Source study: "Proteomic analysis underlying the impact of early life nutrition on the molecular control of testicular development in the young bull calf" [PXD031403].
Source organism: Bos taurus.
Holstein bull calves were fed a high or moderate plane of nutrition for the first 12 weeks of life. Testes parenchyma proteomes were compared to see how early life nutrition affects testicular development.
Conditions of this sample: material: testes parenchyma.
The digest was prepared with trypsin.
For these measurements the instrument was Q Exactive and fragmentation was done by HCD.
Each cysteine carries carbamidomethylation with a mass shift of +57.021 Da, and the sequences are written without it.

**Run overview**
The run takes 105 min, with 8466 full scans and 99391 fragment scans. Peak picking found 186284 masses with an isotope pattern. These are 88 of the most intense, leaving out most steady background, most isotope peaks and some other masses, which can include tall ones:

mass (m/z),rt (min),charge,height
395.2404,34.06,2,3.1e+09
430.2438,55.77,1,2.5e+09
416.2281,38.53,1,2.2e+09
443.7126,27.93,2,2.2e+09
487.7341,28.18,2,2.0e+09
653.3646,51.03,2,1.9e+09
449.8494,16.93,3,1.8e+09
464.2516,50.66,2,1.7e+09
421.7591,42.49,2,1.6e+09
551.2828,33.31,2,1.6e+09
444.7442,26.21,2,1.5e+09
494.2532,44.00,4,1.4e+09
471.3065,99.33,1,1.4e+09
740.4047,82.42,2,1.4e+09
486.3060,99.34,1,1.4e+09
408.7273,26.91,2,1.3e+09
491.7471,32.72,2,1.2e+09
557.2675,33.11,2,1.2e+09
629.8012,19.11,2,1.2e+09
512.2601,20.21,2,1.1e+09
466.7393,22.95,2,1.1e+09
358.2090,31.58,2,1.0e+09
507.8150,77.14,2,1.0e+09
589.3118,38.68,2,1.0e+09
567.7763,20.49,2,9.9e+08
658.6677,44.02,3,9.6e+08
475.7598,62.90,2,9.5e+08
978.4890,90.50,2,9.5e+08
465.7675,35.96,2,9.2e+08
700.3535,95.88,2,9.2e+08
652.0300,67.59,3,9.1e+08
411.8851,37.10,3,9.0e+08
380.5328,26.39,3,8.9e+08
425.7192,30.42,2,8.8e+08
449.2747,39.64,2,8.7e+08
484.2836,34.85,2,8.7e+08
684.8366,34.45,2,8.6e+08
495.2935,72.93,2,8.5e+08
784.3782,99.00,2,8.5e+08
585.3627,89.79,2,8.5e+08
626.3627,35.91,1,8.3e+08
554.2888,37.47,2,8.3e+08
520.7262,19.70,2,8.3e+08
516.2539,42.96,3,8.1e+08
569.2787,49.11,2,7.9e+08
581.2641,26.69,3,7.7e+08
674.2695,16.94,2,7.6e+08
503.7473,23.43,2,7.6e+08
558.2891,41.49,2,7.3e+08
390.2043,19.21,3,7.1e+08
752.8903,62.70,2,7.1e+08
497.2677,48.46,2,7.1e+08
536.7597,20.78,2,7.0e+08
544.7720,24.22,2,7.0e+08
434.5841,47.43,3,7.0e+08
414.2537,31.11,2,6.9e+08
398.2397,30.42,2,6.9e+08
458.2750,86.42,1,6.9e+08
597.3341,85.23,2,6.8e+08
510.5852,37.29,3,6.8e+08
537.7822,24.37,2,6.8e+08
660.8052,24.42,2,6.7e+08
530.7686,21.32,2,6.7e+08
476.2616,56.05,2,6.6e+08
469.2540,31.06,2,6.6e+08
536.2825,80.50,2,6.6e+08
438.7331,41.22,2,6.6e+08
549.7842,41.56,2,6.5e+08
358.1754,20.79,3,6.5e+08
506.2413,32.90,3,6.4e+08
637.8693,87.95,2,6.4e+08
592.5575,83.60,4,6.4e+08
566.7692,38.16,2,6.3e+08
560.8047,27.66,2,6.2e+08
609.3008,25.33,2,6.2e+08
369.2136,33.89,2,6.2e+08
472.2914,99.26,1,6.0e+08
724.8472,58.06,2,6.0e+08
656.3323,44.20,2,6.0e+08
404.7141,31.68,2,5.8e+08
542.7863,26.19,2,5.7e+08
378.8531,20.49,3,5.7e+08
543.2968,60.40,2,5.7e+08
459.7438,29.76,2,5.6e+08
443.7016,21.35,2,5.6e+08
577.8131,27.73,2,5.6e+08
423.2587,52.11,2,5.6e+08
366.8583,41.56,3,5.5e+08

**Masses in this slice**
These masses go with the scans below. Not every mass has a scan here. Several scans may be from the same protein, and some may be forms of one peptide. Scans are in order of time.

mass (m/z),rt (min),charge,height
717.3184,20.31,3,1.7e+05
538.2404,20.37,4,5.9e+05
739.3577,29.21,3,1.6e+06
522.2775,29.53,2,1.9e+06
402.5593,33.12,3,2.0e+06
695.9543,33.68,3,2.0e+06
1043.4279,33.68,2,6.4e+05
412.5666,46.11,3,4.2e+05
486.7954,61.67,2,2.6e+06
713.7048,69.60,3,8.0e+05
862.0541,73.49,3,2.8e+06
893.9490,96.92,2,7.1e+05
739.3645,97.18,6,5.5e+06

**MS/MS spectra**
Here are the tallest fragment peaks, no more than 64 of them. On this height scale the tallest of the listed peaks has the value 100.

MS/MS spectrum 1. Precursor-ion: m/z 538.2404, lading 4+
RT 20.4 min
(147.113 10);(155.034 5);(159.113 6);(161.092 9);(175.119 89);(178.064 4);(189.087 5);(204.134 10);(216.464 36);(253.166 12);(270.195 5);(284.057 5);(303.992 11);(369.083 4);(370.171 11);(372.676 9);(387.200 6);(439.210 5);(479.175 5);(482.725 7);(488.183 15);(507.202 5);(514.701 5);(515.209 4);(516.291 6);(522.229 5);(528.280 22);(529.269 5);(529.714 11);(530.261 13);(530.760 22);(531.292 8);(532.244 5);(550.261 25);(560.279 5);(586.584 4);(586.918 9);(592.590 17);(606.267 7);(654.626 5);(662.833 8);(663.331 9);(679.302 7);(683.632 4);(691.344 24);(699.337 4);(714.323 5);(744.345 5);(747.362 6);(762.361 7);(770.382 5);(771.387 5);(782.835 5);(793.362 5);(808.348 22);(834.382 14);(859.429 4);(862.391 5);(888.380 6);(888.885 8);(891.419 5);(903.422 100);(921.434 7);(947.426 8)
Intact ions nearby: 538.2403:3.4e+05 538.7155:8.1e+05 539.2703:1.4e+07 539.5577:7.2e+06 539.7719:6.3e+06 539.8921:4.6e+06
Plausible peptides:
1) TSSVPNHSEPDHDTDAGVER - 90%
Ion assignments:
(147.113 10) ?;(155.034 5) ?;(159.113 6) ?;(161.092 9) a2;(175.119 89) y1;(178.064 4) ?;(189.087 5) b2;(204.134 10) ?;(216.464 36) ?;(253.166 12) ?;(270.195 5) ?;(284.057 5) ?;(303.992 11) ?;(369.083 4) ?;(370.171 11) ?;(372.676 9) ?;(387.200 6) ?;(439.210 5) ?;(479.175 5) ?;(482.725 7) ?;(488.183 15) ?;(507.202 5) ?;(514.701 5) ?;(515.209 4) ?;(516.291 6) ?;(522.229 5) y14³⁺;(528.280 22) ?;(529.269 5) ?;(529.714 11) ?;(530.261 13) ?;(530.760 22) ?;(531.292 8) y5;(532.244 5) ?;(550.261 25) ?;(560.279 5) ?;(586.584 4) ?;(586.918 9) ?;(592.590 17) y16³⁺;(606.267 7) y11²⁺;(654.626 5) y18³⁺;(662.833 8) ?;(663.331 9) ?;(679.302 7) ?;(683.632 4) y19³⁺;(691.344 24) ?;(699.337 4) ?;(714.323 5) ?;(744.345 5) ?;(747.362 6) y7;(762.361 7) ?;(770.382 5) ?;(771.387 5) ?;(782.835 5) y14²⁺;(793.362 5) ?;(808.348 22) ?;(834.382 14) ?;(859.429 4) ?;(862.391 5) y8;(888.380 6) y16²⁺;(888.885 8) y16²⁺ 13C;(891.419 5) ?;(903.422 100) ?;(921.434 7) ?;(947.426 8) ?

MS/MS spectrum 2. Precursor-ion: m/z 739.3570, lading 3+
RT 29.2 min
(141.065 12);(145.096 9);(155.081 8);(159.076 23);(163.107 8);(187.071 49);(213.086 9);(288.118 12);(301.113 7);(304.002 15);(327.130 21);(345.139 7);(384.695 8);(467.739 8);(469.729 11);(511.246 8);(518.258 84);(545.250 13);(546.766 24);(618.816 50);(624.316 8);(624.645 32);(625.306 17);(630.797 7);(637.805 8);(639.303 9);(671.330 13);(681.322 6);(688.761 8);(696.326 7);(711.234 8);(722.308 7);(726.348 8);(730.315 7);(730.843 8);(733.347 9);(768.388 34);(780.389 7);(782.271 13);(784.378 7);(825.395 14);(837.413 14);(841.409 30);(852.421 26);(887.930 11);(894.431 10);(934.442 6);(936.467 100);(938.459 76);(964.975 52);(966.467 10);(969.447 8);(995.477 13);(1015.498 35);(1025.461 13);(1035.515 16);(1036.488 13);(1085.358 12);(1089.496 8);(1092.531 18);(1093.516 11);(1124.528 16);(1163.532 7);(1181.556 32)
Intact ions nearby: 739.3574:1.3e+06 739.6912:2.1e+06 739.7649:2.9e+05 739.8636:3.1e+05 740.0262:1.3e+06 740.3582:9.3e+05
Plausible peptides: no peptide assigned

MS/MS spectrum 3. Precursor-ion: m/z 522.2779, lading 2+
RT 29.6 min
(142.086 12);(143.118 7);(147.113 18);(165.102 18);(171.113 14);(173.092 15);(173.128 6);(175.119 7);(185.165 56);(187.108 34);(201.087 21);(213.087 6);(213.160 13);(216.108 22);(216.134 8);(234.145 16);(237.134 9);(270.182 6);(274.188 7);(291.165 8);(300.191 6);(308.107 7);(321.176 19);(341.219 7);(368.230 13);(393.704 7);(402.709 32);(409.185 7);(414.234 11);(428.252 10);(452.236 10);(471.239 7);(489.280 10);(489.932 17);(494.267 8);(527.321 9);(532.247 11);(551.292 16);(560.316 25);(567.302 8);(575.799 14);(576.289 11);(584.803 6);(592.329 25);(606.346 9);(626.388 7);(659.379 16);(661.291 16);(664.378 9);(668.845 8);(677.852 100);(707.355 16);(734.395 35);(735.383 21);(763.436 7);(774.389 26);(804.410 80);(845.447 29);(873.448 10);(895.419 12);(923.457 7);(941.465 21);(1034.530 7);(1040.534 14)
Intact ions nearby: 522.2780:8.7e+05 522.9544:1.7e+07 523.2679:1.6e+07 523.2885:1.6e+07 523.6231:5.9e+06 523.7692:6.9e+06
Plausible peptides:
1) VAVLEGNGER - 90%
Ion assignments:
(142.086 12) ?;(143.118 7) a2;(147.113 18) ?;(165.102 18) ?;(171.113 14) b2;(173.092 15) ?;(173.128 6) ?;(175.119 7) y1;(185.165 56) ?;(187.108 34) ?;(201.087 21) ?;(213.087 6) ?;(213.160 13) ?;(216.108 22) ?;(216.134 8) ?;(234.145 16) ?;(237.134 9) ?;(270.182 6) b3;(274.188 7) ?;(291.165 8) ?;(300.191 6) ?;(308.107 7) ?;(321.176 19) ?;(341.219 7) ?;(368.230 13) ?;(393.704 7) ?;(402.709 32) ?;(409.185 7) ?;(414.234 11) ?;(428.252 10) ?;(452.236 10) ?;(471.239 7) ?;(489.280 10) ?;(489.932 17) ?;(494.267 8) ?;(527.321 9) ?;(532.247 11) y5;(551.292 16) ?;(560.316 25) ?;(567.302 8) ?;(575.799 14) ?;(576.289 11) ?;(584.803 6) ?;(592.329 25) ?;(606.346 9) ?;(626.388 7) ?;(659.379 16) ?;(661.291 16) y6;(664.378 9) ?;(668.845 8) ?;(677.852 100) ?;(707.355 16) ?;(734.395 35) ?;(735.383 21) ?;(763.436 7) ?;(774.389 26) y7;(804.410 80) ?;(845.447 29) ?;(873.448 10) y8;(895.419 12) ?;(923.457 7) ?;(941.465 21) ?;(1034.530 7) ?;(1040.534 14) ?

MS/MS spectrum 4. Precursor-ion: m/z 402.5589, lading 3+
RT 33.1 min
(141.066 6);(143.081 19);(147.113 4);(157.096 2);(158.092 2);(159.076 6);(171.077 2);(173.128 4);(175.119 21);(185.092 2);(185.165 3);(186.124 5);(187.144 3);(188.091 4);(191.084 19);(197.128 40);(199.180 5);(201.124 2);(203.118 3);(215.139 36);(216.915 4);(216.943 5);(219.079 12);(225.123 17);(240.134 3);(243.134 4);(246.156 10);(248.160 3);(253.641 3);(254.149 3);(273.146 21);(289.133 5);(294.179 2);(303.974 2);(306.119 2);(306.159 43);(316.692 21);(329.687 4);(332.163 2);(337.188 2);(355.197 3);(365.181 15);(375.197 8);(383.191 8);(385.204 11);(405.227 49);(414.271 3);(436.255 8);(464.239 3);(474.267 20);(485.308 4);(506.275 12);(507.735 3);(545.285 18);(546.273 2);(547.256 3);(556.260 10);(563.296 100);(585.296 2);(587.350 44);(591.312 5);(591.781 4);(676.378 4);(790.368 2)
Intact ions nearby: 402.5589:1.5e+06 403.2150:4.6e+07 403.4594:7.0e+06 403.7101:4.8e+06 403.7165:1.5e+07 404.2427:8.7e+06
Plausible peptides:
1) SGLHLLAHETK - 45%
Ion assignments:
(141.066 6) ?;(143.081 19) ?;(147.113 4) y1;(157.096 2) ?;(158.092 2) ?;(159.076 6) ?;(171.077 2) ?;(173.128 4) ?;(175.119 21) ?;(185.092 2) ?;(185.165 3) ?;(186.124 5) ?;(187.144 3) ?;(188.091 4) ?;(191.084 19) ?;(197.128 40) ?;(199.180 5) ?;(201.124 2) ?;(203.118 3) ?;(215.139 36) ?;(216.915 4) ?;(216.943 5) ?;(219.079 12) ?;(225.123 17) ?;(240.134 3) b3-H2O;(243.134 4) ?;(246.156 10) ?;(248.160 3) y2;(253.641 3) ?;(254.149 3) ?;(273.146 21) ?;(289.133 5) ?;(294.179 2) ?;(303.974 2) ?;(306.119 2) ?;(306.159 43) ?;(316.692 21) ?;(329.687 4) ?;(332.163 2) ?;(337.188 2) ?;(355.197 3) ?;(365.181 15) ?;(375.197 8) ?;(383.191 8) ?;(385.204 11) ?;(405.227 49) ?;(414.271 3) ?;(436.255 8) ?;(464.239 3) ?;(474.267 20) ?;(485.308 4) ?;(506.275 12) ?;(507.735 3) ?;(545.285 18) ?;(546.273 2) ?;(547.256 3) ?;(556.260 10) ?;(563.296 100) ?;(585.296 2) y5;(587.350 44) ?;(591.312 5) ?;(591.781 4) ?;(676.378 4) ?;(790.368 2) ?

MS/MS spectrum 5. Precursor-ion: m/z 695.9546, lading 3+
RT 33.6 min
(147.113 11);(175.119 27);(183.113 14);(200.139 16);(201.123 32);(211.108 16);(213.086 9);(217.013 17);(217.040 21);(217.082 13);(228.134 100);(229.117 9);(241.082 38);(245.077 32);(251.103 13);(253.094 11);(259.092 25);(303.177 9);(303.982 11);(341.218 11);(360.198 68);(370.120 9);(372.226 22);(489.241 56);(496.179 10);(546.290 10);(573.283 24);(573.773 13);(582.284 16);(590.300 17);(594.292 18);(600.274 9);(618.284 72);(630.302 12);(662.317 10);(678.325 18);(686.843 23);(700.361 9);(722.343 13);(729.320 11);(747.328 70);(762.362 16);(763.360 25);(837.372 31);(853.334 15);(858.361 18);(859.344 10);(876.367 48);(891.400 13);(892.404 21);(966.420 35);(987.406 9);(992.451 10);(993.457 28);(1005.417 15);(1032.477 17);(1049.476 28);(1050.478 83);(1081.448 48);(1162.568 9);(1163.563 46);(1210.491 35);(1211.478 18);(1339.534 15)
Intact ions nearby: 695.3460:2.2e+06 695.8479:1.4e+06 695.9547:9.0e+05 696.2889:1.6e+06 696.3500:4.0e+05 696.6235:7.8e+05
Plausible peptides:
1) DLIHDQDEDEEEEEGQR - 99%
Ion assignments:
(147.113 11) ?;(175.119 27) y1;(183.113 14) ?;(200.139 16) ?;(201.123 32) a2;(211.108 16) b2-H2O;(213.086 9) ?;(217.013 17) ?;(217.040 21) ?;(217.082 13) DE-CO internal;(228.134 100) ?;(229.117 9) b2;(241.082 38) EE-H2O internal;(245.077 32) DE internal;(251.103 13) ?;(253.094 11) HD internal;(259.092 25) EE internal;(303.177 9) y2;(303.982 11) ?;(341.218 11) ?;(360.198 68) y3;(370.120 9) ?;(372.226 22) ?;(489.241 56) y4;(496.179 10) HDQD internal;(546.290 10) ?;(573.283 24) ?;(573.773 13) ?;(582.284 16) ?;(590.300 17) ?;(594.292 18) b5;(600.274 9) y5-H2O;(618.284 72) y5;(630.302 12) ?;(662.317 10) ?;(678.325 18) ?;(686.843 23) ?;(700.361 9) ?;(722.343 13) b6;(729.320 11) y6-H2O;(747.328 70) y6;(762.362 16) ?;(763.360 25) ?;(837.372 31) b7;(853.334 15) ?;(858.361 18) y7-H2O;(859.344 10) y7-NH3;(876.367 48) y7;(891.400 13) ?;(892.404 21) ?;(966.420 35) b8;(987.406 9) y8-H2O;(992.451 10) ?;(993.457 28) ?;(1005.417 15) y8;(1032.477 17) ?;(1049.476 28) ?;(1050.478 83) ?;(1081.448 48) b9;(1162.568 9) ?;(1163.563 46) ?;(1210.491 35) b10;(1211.478 18) ?;(1339.534 15) b11
Probably mixed in: LNLGTETDSSPQK (2+), giving 147.113: y1, 228.134: b2, 341.218: b3, 372.226: y3, 546.290: y5, 762.362: y7, 891.400: y8, 992.451: y9, 1049.476: y10

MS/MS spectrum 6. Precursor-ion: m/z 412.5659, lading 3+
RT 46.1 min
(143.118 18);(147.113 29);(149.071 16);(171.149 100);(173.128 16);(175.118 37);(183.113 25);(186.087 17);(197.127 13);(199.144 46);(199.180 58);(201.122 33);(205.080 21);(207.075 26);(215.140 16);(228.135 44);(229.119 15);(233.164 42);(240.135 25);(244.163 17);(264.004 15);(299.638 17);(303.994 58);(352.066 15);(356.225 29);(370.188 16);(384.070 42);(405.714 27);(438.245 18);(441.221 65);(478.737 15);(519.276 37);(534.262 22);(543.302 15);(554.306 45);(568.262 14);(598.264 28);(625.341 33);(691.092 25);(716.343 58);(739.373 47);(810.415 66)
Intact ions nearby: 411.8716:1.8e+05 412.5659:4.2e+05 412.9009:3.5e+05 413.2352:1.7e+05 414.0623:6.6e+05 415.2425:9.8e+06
Plausible peptides: no reliable match

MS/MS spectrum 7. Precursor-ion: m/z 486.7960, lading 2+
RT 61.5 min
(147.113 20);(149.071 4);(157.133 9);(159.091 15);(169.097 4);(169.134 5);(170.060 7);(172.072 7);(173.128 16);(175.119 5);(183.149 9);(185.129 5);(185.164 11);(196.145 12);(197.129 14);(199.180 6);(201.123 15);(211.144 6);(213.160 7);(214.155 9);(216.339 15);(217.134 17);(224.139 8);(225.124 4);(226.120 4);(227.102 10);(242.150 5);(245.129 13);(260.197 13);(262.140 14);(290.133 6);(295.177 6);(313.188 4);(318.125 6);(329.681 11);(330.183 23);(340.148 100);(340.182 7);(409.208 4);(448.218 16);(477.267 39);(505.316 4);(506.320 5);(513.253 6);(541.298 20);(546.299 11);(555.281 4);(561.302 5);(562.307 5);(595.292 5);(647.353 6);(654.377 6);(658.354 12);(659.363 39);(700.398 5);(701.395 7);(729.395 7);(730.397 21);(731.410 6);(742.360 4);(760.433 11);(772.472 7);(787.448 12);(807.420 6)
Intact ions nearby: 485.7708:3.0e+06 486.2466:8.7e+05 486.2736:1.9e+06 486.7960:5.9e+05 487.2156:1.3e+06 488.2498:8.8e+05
Plausible peptides:
1) VLLFQQPK - 50%
Ion assignments:
(147.113 20) y1;(149.071 4) ?;(157.133 9) ?;(159.091 15) ?;(169.097 4) ?;(169.134 5) ?;(170.060 7) ?;(172.072 7) ?;(173.128 16) ?;(175.119 5) ?;(183.149 9) ?;(185.129 5) ?;(185.164 11) a2;(196.145 12) ?;(197.129 14) ?;(199.180 6) ?;(201.123 15) ?;(211.144 6) ?;(213.160 7) b2;(214.155 9) ?;(216.339 15) ?;(217.134 17) ?;(224.139 8) ?;(225.124 4) ?;(226.120 4) ?;(227.102 10) ?;(242.150 5) ?;(245.129 13) ?;(260.197 13) ?;(262.140 14) ?;(290.133 6) ?;(295.177 6) ?;(313.188 4) ?;(318.125 6) ?;(329.681 11) ?;(330.183 23) ?;(340.148 100) ?;(340.182 7) ?;(409.208 4) ?;(448.218 16) ?;(477.267 39) ?;(505.316 4) ?;(506.320 5) ?;(513.253 6) ?;(541.298 20) ?;(546.299 11) ?;(555.281 4) ?;(561.302 5) ?;(562.307 5) ?;(595.292 5) ?;(647.353 6) y5;(654.377 6) ?;(658.354 12) ?;(659.363 39) ?;(700.398 5) ?;(701.395 7) ?;(729.395 7) ?;(730.397 21) ?;(731.410 6) ?;(742.360 4) ?;(760.433 11) y6;(772.472 7) ?;(787.448 12) ?;(807.420 6) ?
Probably mixed in: QLAPIWDK (2+), giving 242.150: b2, 262.140: y2, 313.188: b3, 448.218: y3, 561.302: y4, 658.354: y5, 729.395: y6

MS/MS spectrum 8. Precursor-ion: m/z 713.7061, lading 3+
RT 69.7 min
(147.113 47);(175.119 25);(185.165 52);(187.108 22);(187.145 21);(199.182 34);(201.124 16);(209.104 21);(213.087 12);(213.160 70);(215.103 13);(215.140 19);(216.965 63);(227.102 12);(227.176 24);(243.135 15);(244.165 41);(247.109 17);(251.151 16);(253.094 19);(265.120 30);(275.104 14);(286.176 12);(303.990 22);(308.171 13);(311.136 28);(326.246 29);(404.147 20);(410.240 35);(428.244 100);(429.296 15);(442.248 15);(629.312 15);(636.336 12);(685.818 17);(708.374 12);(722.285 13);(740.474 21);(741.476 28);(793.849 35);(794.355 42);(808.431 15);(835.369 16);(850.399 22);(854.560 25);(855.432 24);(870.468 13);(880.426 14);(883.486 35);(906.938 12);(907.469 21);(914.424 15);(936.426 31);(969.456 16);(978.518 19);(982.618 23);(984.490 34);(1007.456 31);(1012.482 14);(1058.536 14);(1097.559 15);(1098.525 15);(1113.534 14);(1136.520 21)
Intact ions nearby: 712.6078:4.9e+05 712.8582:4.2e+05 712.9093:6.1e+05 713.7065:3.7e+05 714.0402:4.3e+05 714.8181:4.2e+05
Plausible peptides:
1) VLIIITDGEATDEHNIDAAK via the M+1 peak - 90%
Ion assignments:
(147.113 47) y1;(175.119 25) ?;(185.165 52) a2;(187.108 22) ?;(187.145 21) ?;(199.182 34) ?;(201.124 16) y2-NH3;(209.104 21) ?;(213.087 12) ?;(213.160 70) b2;(215.103 13) ?;(215.140 19) ?;(216.965 63) ?;(227.102 12) ?;(227.176 24) ?;(243.135 15) ?;(244.165 41) ?;(247.109 17) ?;(251.151 16) ?;(253.094 19) ?;(265.120 30) ?;(275.104 14) ?;(286.176 12) ?;(303.990 22) ?;(308.171 13) ?;(311.136 28) ?;(326.246 29) b3;(404.147 20) ?;(410.240 35) ?;(428.244 100) ?;(429.296 15) ?;(442.248 15) ?;(629.312 15) ?;(636.336 12) ?;(685.818 17) y13²⁺;(708.374 12) ?;(722.285 13) ?;(740.474 21) ?;(741.476 28) ?;(793.849 35) y15²⁺;(794.355 42) y15²⁺ 13C;(808.431 15) ?;(835.369 16) ?;(850.399 22) y16²⁺;(854.560 25) ?;(855.432 24) ?;(870.468 13) ?;(880.426 14) y8-NH3;(883.486 35) ?;(906.938 12) y17²⁺;(907.469 21) ?;(914.424 15) ?;(936.426 31) ?;(969.456 16) ?;(978.518 19) ?;(982.618 23) ?;(984.490 34) ?;(1007.456 31) ?;(1012.482 14) y9;(1058.536 14) ?;(1097.559 15) ?;(1098.525 15) ?;(1113.534 14) y10;(1136.520 21) ?

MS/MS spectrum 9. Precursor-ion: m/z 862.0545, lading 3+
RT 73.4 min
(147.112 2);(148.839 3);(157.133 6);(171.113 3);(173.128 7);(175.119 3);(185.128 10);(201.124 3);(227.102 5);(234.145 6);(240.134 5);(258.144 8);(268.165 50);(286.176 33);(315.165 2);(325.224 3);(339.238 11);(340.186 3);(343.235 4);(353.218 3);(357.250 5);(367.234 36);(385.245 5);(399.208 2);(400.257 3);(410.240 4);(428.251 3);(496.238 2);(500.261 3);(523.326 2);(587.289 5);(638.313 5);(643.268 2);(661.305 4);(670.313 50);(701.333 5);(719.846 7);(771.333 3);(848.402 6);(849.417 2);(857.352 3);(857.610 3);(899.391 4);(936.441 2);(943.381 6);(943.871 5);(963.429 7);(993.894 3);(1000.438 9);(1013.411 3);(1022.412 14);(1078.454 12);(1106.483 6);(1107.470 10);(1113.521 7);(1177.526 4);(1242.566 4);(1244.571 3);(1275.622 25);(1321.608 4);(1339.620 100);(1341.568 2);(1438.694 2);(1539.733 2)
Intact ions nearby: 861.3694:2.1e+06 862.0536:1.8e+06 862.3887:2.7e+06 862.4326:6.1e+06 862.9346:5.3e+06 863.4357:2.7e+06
Plausible peptides:
1) IGSLGLGTGEEDDYVDDFNSTSHR - 99%
Ion assignments:
(147.112 2) ?;(148.839 3) ?;(157.133 6) ?;(171.113 3) b2;(173.128 7) ?;(175.119 3) y1;(185.128 10) ?;(201.124 3) ?;(227.102 5) ?;(234.145 6) ?;(240.134 5) b3-H2O;(258.144 8) b3;(268.165 50) ?;(286.176 33) ?;(315.165 2) GSLG internal;(325.224 3) ?;(339.238 11) ?;(340.186 3) ?;(343.235 4) ?;(353.218 3) b4-H2O;(357.250 5) ?;(367.234 36) ?;(385.245 5) ?;(399.208 2) y3;(400.257 3) a5;(410.240 4) b5-H2O;(428.251 3) b5;(496.238 2) ?;(500.261 3) y4;(523.326 2) b6-H2O;(587.289 5) y5;(638.313 5) ?;(643.268 2) ?;(661.305 4) ?;(670.313 50) ?;(701.333 5) y6;(719.846 7) ?;(771.333 3) ?;(848.402 6) y7;(849.417 2) ?;(857.352 3) ?;(857.610 3) ?;(899.391 4) ?;(936.441 2) ?;(943.381 6) y16²⁺;(943.871 5) ?;(963.429 7) y8;(993.894 3) y17²⁺;(1000.438 9) ?;(1013.411 3) y18-H2O²⁺;(1022.412 14) y18²⁺;(1078.454 12) y9;(1106.483 6) ?;(1107.470 10) y20²⁺;(1113.521 7) ?;(1177.526 4) y10;(1242.566 4) ?;(1244.571 3) b13;(1275.622 25) ?;(1321.608 4) ?;(1339.620 100) ?;(1341.568 2) ?;(1438.694 2) ?;(1539.733 2) ?
Probably mixed in: ALTVPELTQQM[Oxidation]FDSK (2+), giving 147.112: y1, 185.128: b2, 234.145: y2, 286.176: b3, 385.245: b4, 496.238: y4, 771.333: y6, 899.391: y7, 1000.438: y8, 1113.521: y9, 1242.566: y10, 1339.620: y11, 1438.694: y12, 1539.733: y13

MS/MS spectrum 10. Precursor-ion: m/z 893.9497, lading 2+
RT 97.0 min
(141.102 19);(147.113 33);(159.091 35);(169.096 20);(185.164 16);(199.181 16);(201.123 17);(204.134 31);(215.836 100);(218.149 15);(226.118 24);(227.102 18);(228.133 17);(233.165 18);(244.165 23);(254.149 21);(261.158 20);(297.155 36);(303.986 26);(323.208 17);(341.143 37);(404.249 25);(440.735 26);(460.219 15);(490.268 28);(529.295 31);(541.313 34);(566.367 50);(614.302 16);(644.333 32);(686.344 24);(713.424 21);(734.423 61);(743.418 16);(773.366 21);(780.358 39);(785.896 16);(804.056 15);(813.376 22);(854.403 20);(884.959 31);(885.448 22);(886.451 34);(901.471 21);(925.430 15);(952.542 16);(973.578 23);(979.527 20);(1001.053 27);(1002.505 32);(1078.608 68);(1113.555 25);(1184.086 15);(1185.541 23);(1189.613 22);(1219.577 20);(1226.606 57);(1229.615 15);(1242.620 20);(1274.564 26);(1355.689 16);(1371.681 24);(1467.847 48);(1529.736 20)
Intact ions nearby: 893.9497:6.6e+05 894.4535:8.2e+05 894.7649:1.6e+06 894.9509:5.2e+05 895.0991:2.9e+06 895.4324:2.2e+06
Plausible peptides:
1) WASSLENLLEDPEGVK - 90%
Ion assignments:
(141.102 19) ?;(147.113 33) y1;(159.091 35) imm W;(169.096 20) ?;(185.164 16) ?;(199.181 16) ?;(201.123 17) ?;(204.134 31) ?;(215.836 100) ?;(218.149 15) ?;(226.118 24) ?;(227.102 18) ?;(228.133 17) ?;(233.165 18) ?;(244.165 23) ?;(254.149 21) ?;(261.158 20) ?;(297.155 36) ?;(303.986 26) ?;(323.208 17) ?;(341.143 37) ?;(404.249 25) ?;(440.735 26) ?;(460.219 15) ?;(490.268 28) ?;(529.295 31) y5;(541.313 34) ?;(566.367 50) ?;(614.302 16) ?;(644.333 32) ?;(686.344 24) ?;(713.424 21) ?;(734.423 61) ?;(743.418 16) ?;(773.366 21) y7;(780.358 39) ?;(785.896 16) ?;(804.056 15) ?;(813.376 22) ?;(854.403 20) ?;(884.959 31) ?;(885.448 22) ?;(886.451 34) y8;(901.471 21) ?;(925.430 15) ?;(952.542 16) ?;(973.578 23) ?;(979.527 20) ?;(1001.053 27) ?;(1002.505 32) ?;(1078.608 68) ?;(1113.555 25) ?;(1184.086 15) ?;(1185.541 23) ?;(1189.613 22) ?;(1219.577 20) ?;(1226.606 57) ?;(1229.615 15) ?;(1242.620 20) y11;(1274.564 26) ?;(1355.689 16) ?;(1371.681 24) ?;(1467.847 48) ?;(1529.736 20) ?

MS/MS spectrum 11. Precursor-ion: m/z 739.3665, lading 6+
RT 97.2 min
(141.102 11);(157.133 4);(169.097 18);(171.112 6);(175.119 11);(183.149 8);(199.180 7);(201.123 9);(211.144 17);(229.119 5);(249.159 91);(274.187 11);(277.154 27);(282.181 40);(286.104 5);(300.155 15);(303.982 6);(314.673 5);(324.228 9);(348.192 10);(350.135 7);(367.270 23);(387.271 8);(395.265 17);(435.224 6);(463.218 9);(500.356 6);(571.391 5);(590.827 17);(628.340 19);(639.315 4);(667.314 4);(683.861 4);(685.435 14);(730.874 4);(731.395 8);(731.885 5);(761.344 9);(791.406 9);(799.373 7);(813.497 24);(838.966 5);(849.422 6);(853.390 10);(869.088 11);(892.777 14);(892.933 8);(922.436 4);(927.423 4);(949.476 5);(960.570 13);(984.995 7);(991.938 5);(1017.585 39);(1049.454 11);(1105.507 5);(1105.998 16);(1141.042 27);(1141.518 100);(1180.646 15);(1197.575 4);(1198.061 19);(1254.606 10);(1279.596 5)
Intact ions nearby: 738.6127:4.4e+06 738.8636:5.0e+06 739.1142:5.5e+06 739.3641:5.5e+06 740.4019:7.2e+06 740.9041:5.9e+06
Plausible peptides:
1) DCTPIEYPKPDGQISFDLLSSVALSGTNHEHDQPAHLTLK - 60%
Ion assignments:
(141.102 11) ?;(157.133 4) ?;(169.097 18) ?;(171.112 6) ?;(175.119 11) ?;(183.149 8) ?;(199.180 7) ?;(201.123 9) ?;(211.144 17) ?;(229.119 5) ?;(249.159 91) ?;(274.187 11) ?;(277.154 27) ?;(282.181 40) ?;(286.104 5) ?;(300.155 15) ?;(303.982 6) ?;(314.673 5) ?;(324.228 9) ?;(348.192 10) ?;(350.135 7) ?;(367.270 23) ?;(387.271 8) ?;(395.265 17) ?;(435.224 6) ?;(463.218 9) ?;(500.356 6) ?;(571.391 5) ?;(590.827 17) ?;(628.340 19) ?;(639.315 4) ?;(667.314 4) ?;(683.861 4) ?;(685.435 14) ?;(730.874 4) ?;(731.395 8) ?;(731.885 5) ?;(761.344 9) ?;(791.406 9) ?;(799.373 7) b14-NH3²⁺;(813.497 24) ?;(838.966 5) ?;(849.422 6) y15²⁺;(853.390 10) ?;(869.088 11) ?;(892.777 14) ?;(892.933 8) y16²⁺;(922.436 4) ?;(927.423 4) ?;(949.476 5) y17²⁺;(960.570 13) ?;(984.995 7) y18²⁺;(991.938 5) ?;(1017.585 39) ?;(1049.454 11) ?;(1105.507 5) ?;(1105.998 16) ?;(1141.042 27) ?;(1141.518 100) ?;(1180.646 15) ?;(1197.575 4) ?;(1198.061 19) ?;(1254.606 10) ?;(1279.596 5) ?

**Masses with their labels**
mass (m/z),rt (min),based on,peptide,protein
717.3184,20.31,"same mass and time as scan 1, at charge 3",TSSVPNHSEPDHDTDAGVER,VIRMA
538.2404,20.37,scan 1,TSSVPNHSEPDHDTDAGVER,VIRMA
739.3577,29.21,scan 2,unknown,-
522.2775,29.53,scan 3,VAVLEGNGER,NUDCD3
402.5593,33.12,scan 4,SGLHLLAHETK (only a guess),"CEP43, if the peptide is right"
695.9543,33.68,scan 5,DLIHDQDEDEEEEEGQR,NSFL1C
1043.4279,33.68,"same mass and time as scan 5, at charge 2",DLIHDQDEDEEEEEGQR,NSFL1C
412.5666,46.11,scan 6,unknown,-
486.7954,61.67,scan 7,VLLFQQPK (uncertain),"ITGAL, if the peptide is right"
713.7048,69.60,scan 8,VLIIITDGEATDEHNIDAAK via the M+1 peak,ITGAL
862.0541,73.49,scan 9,IGSLGLGTGEEDDYVDDFNSTSHR,CEP43
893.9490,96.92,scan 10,WASSLENLLEDPEGVK,RGS10
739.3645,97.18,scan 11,DCTPIEYPKPDGQISFDLLSSVALSGTNHEHDQPAHLTLK (uncertain),"ETFDH, if the peptide is right"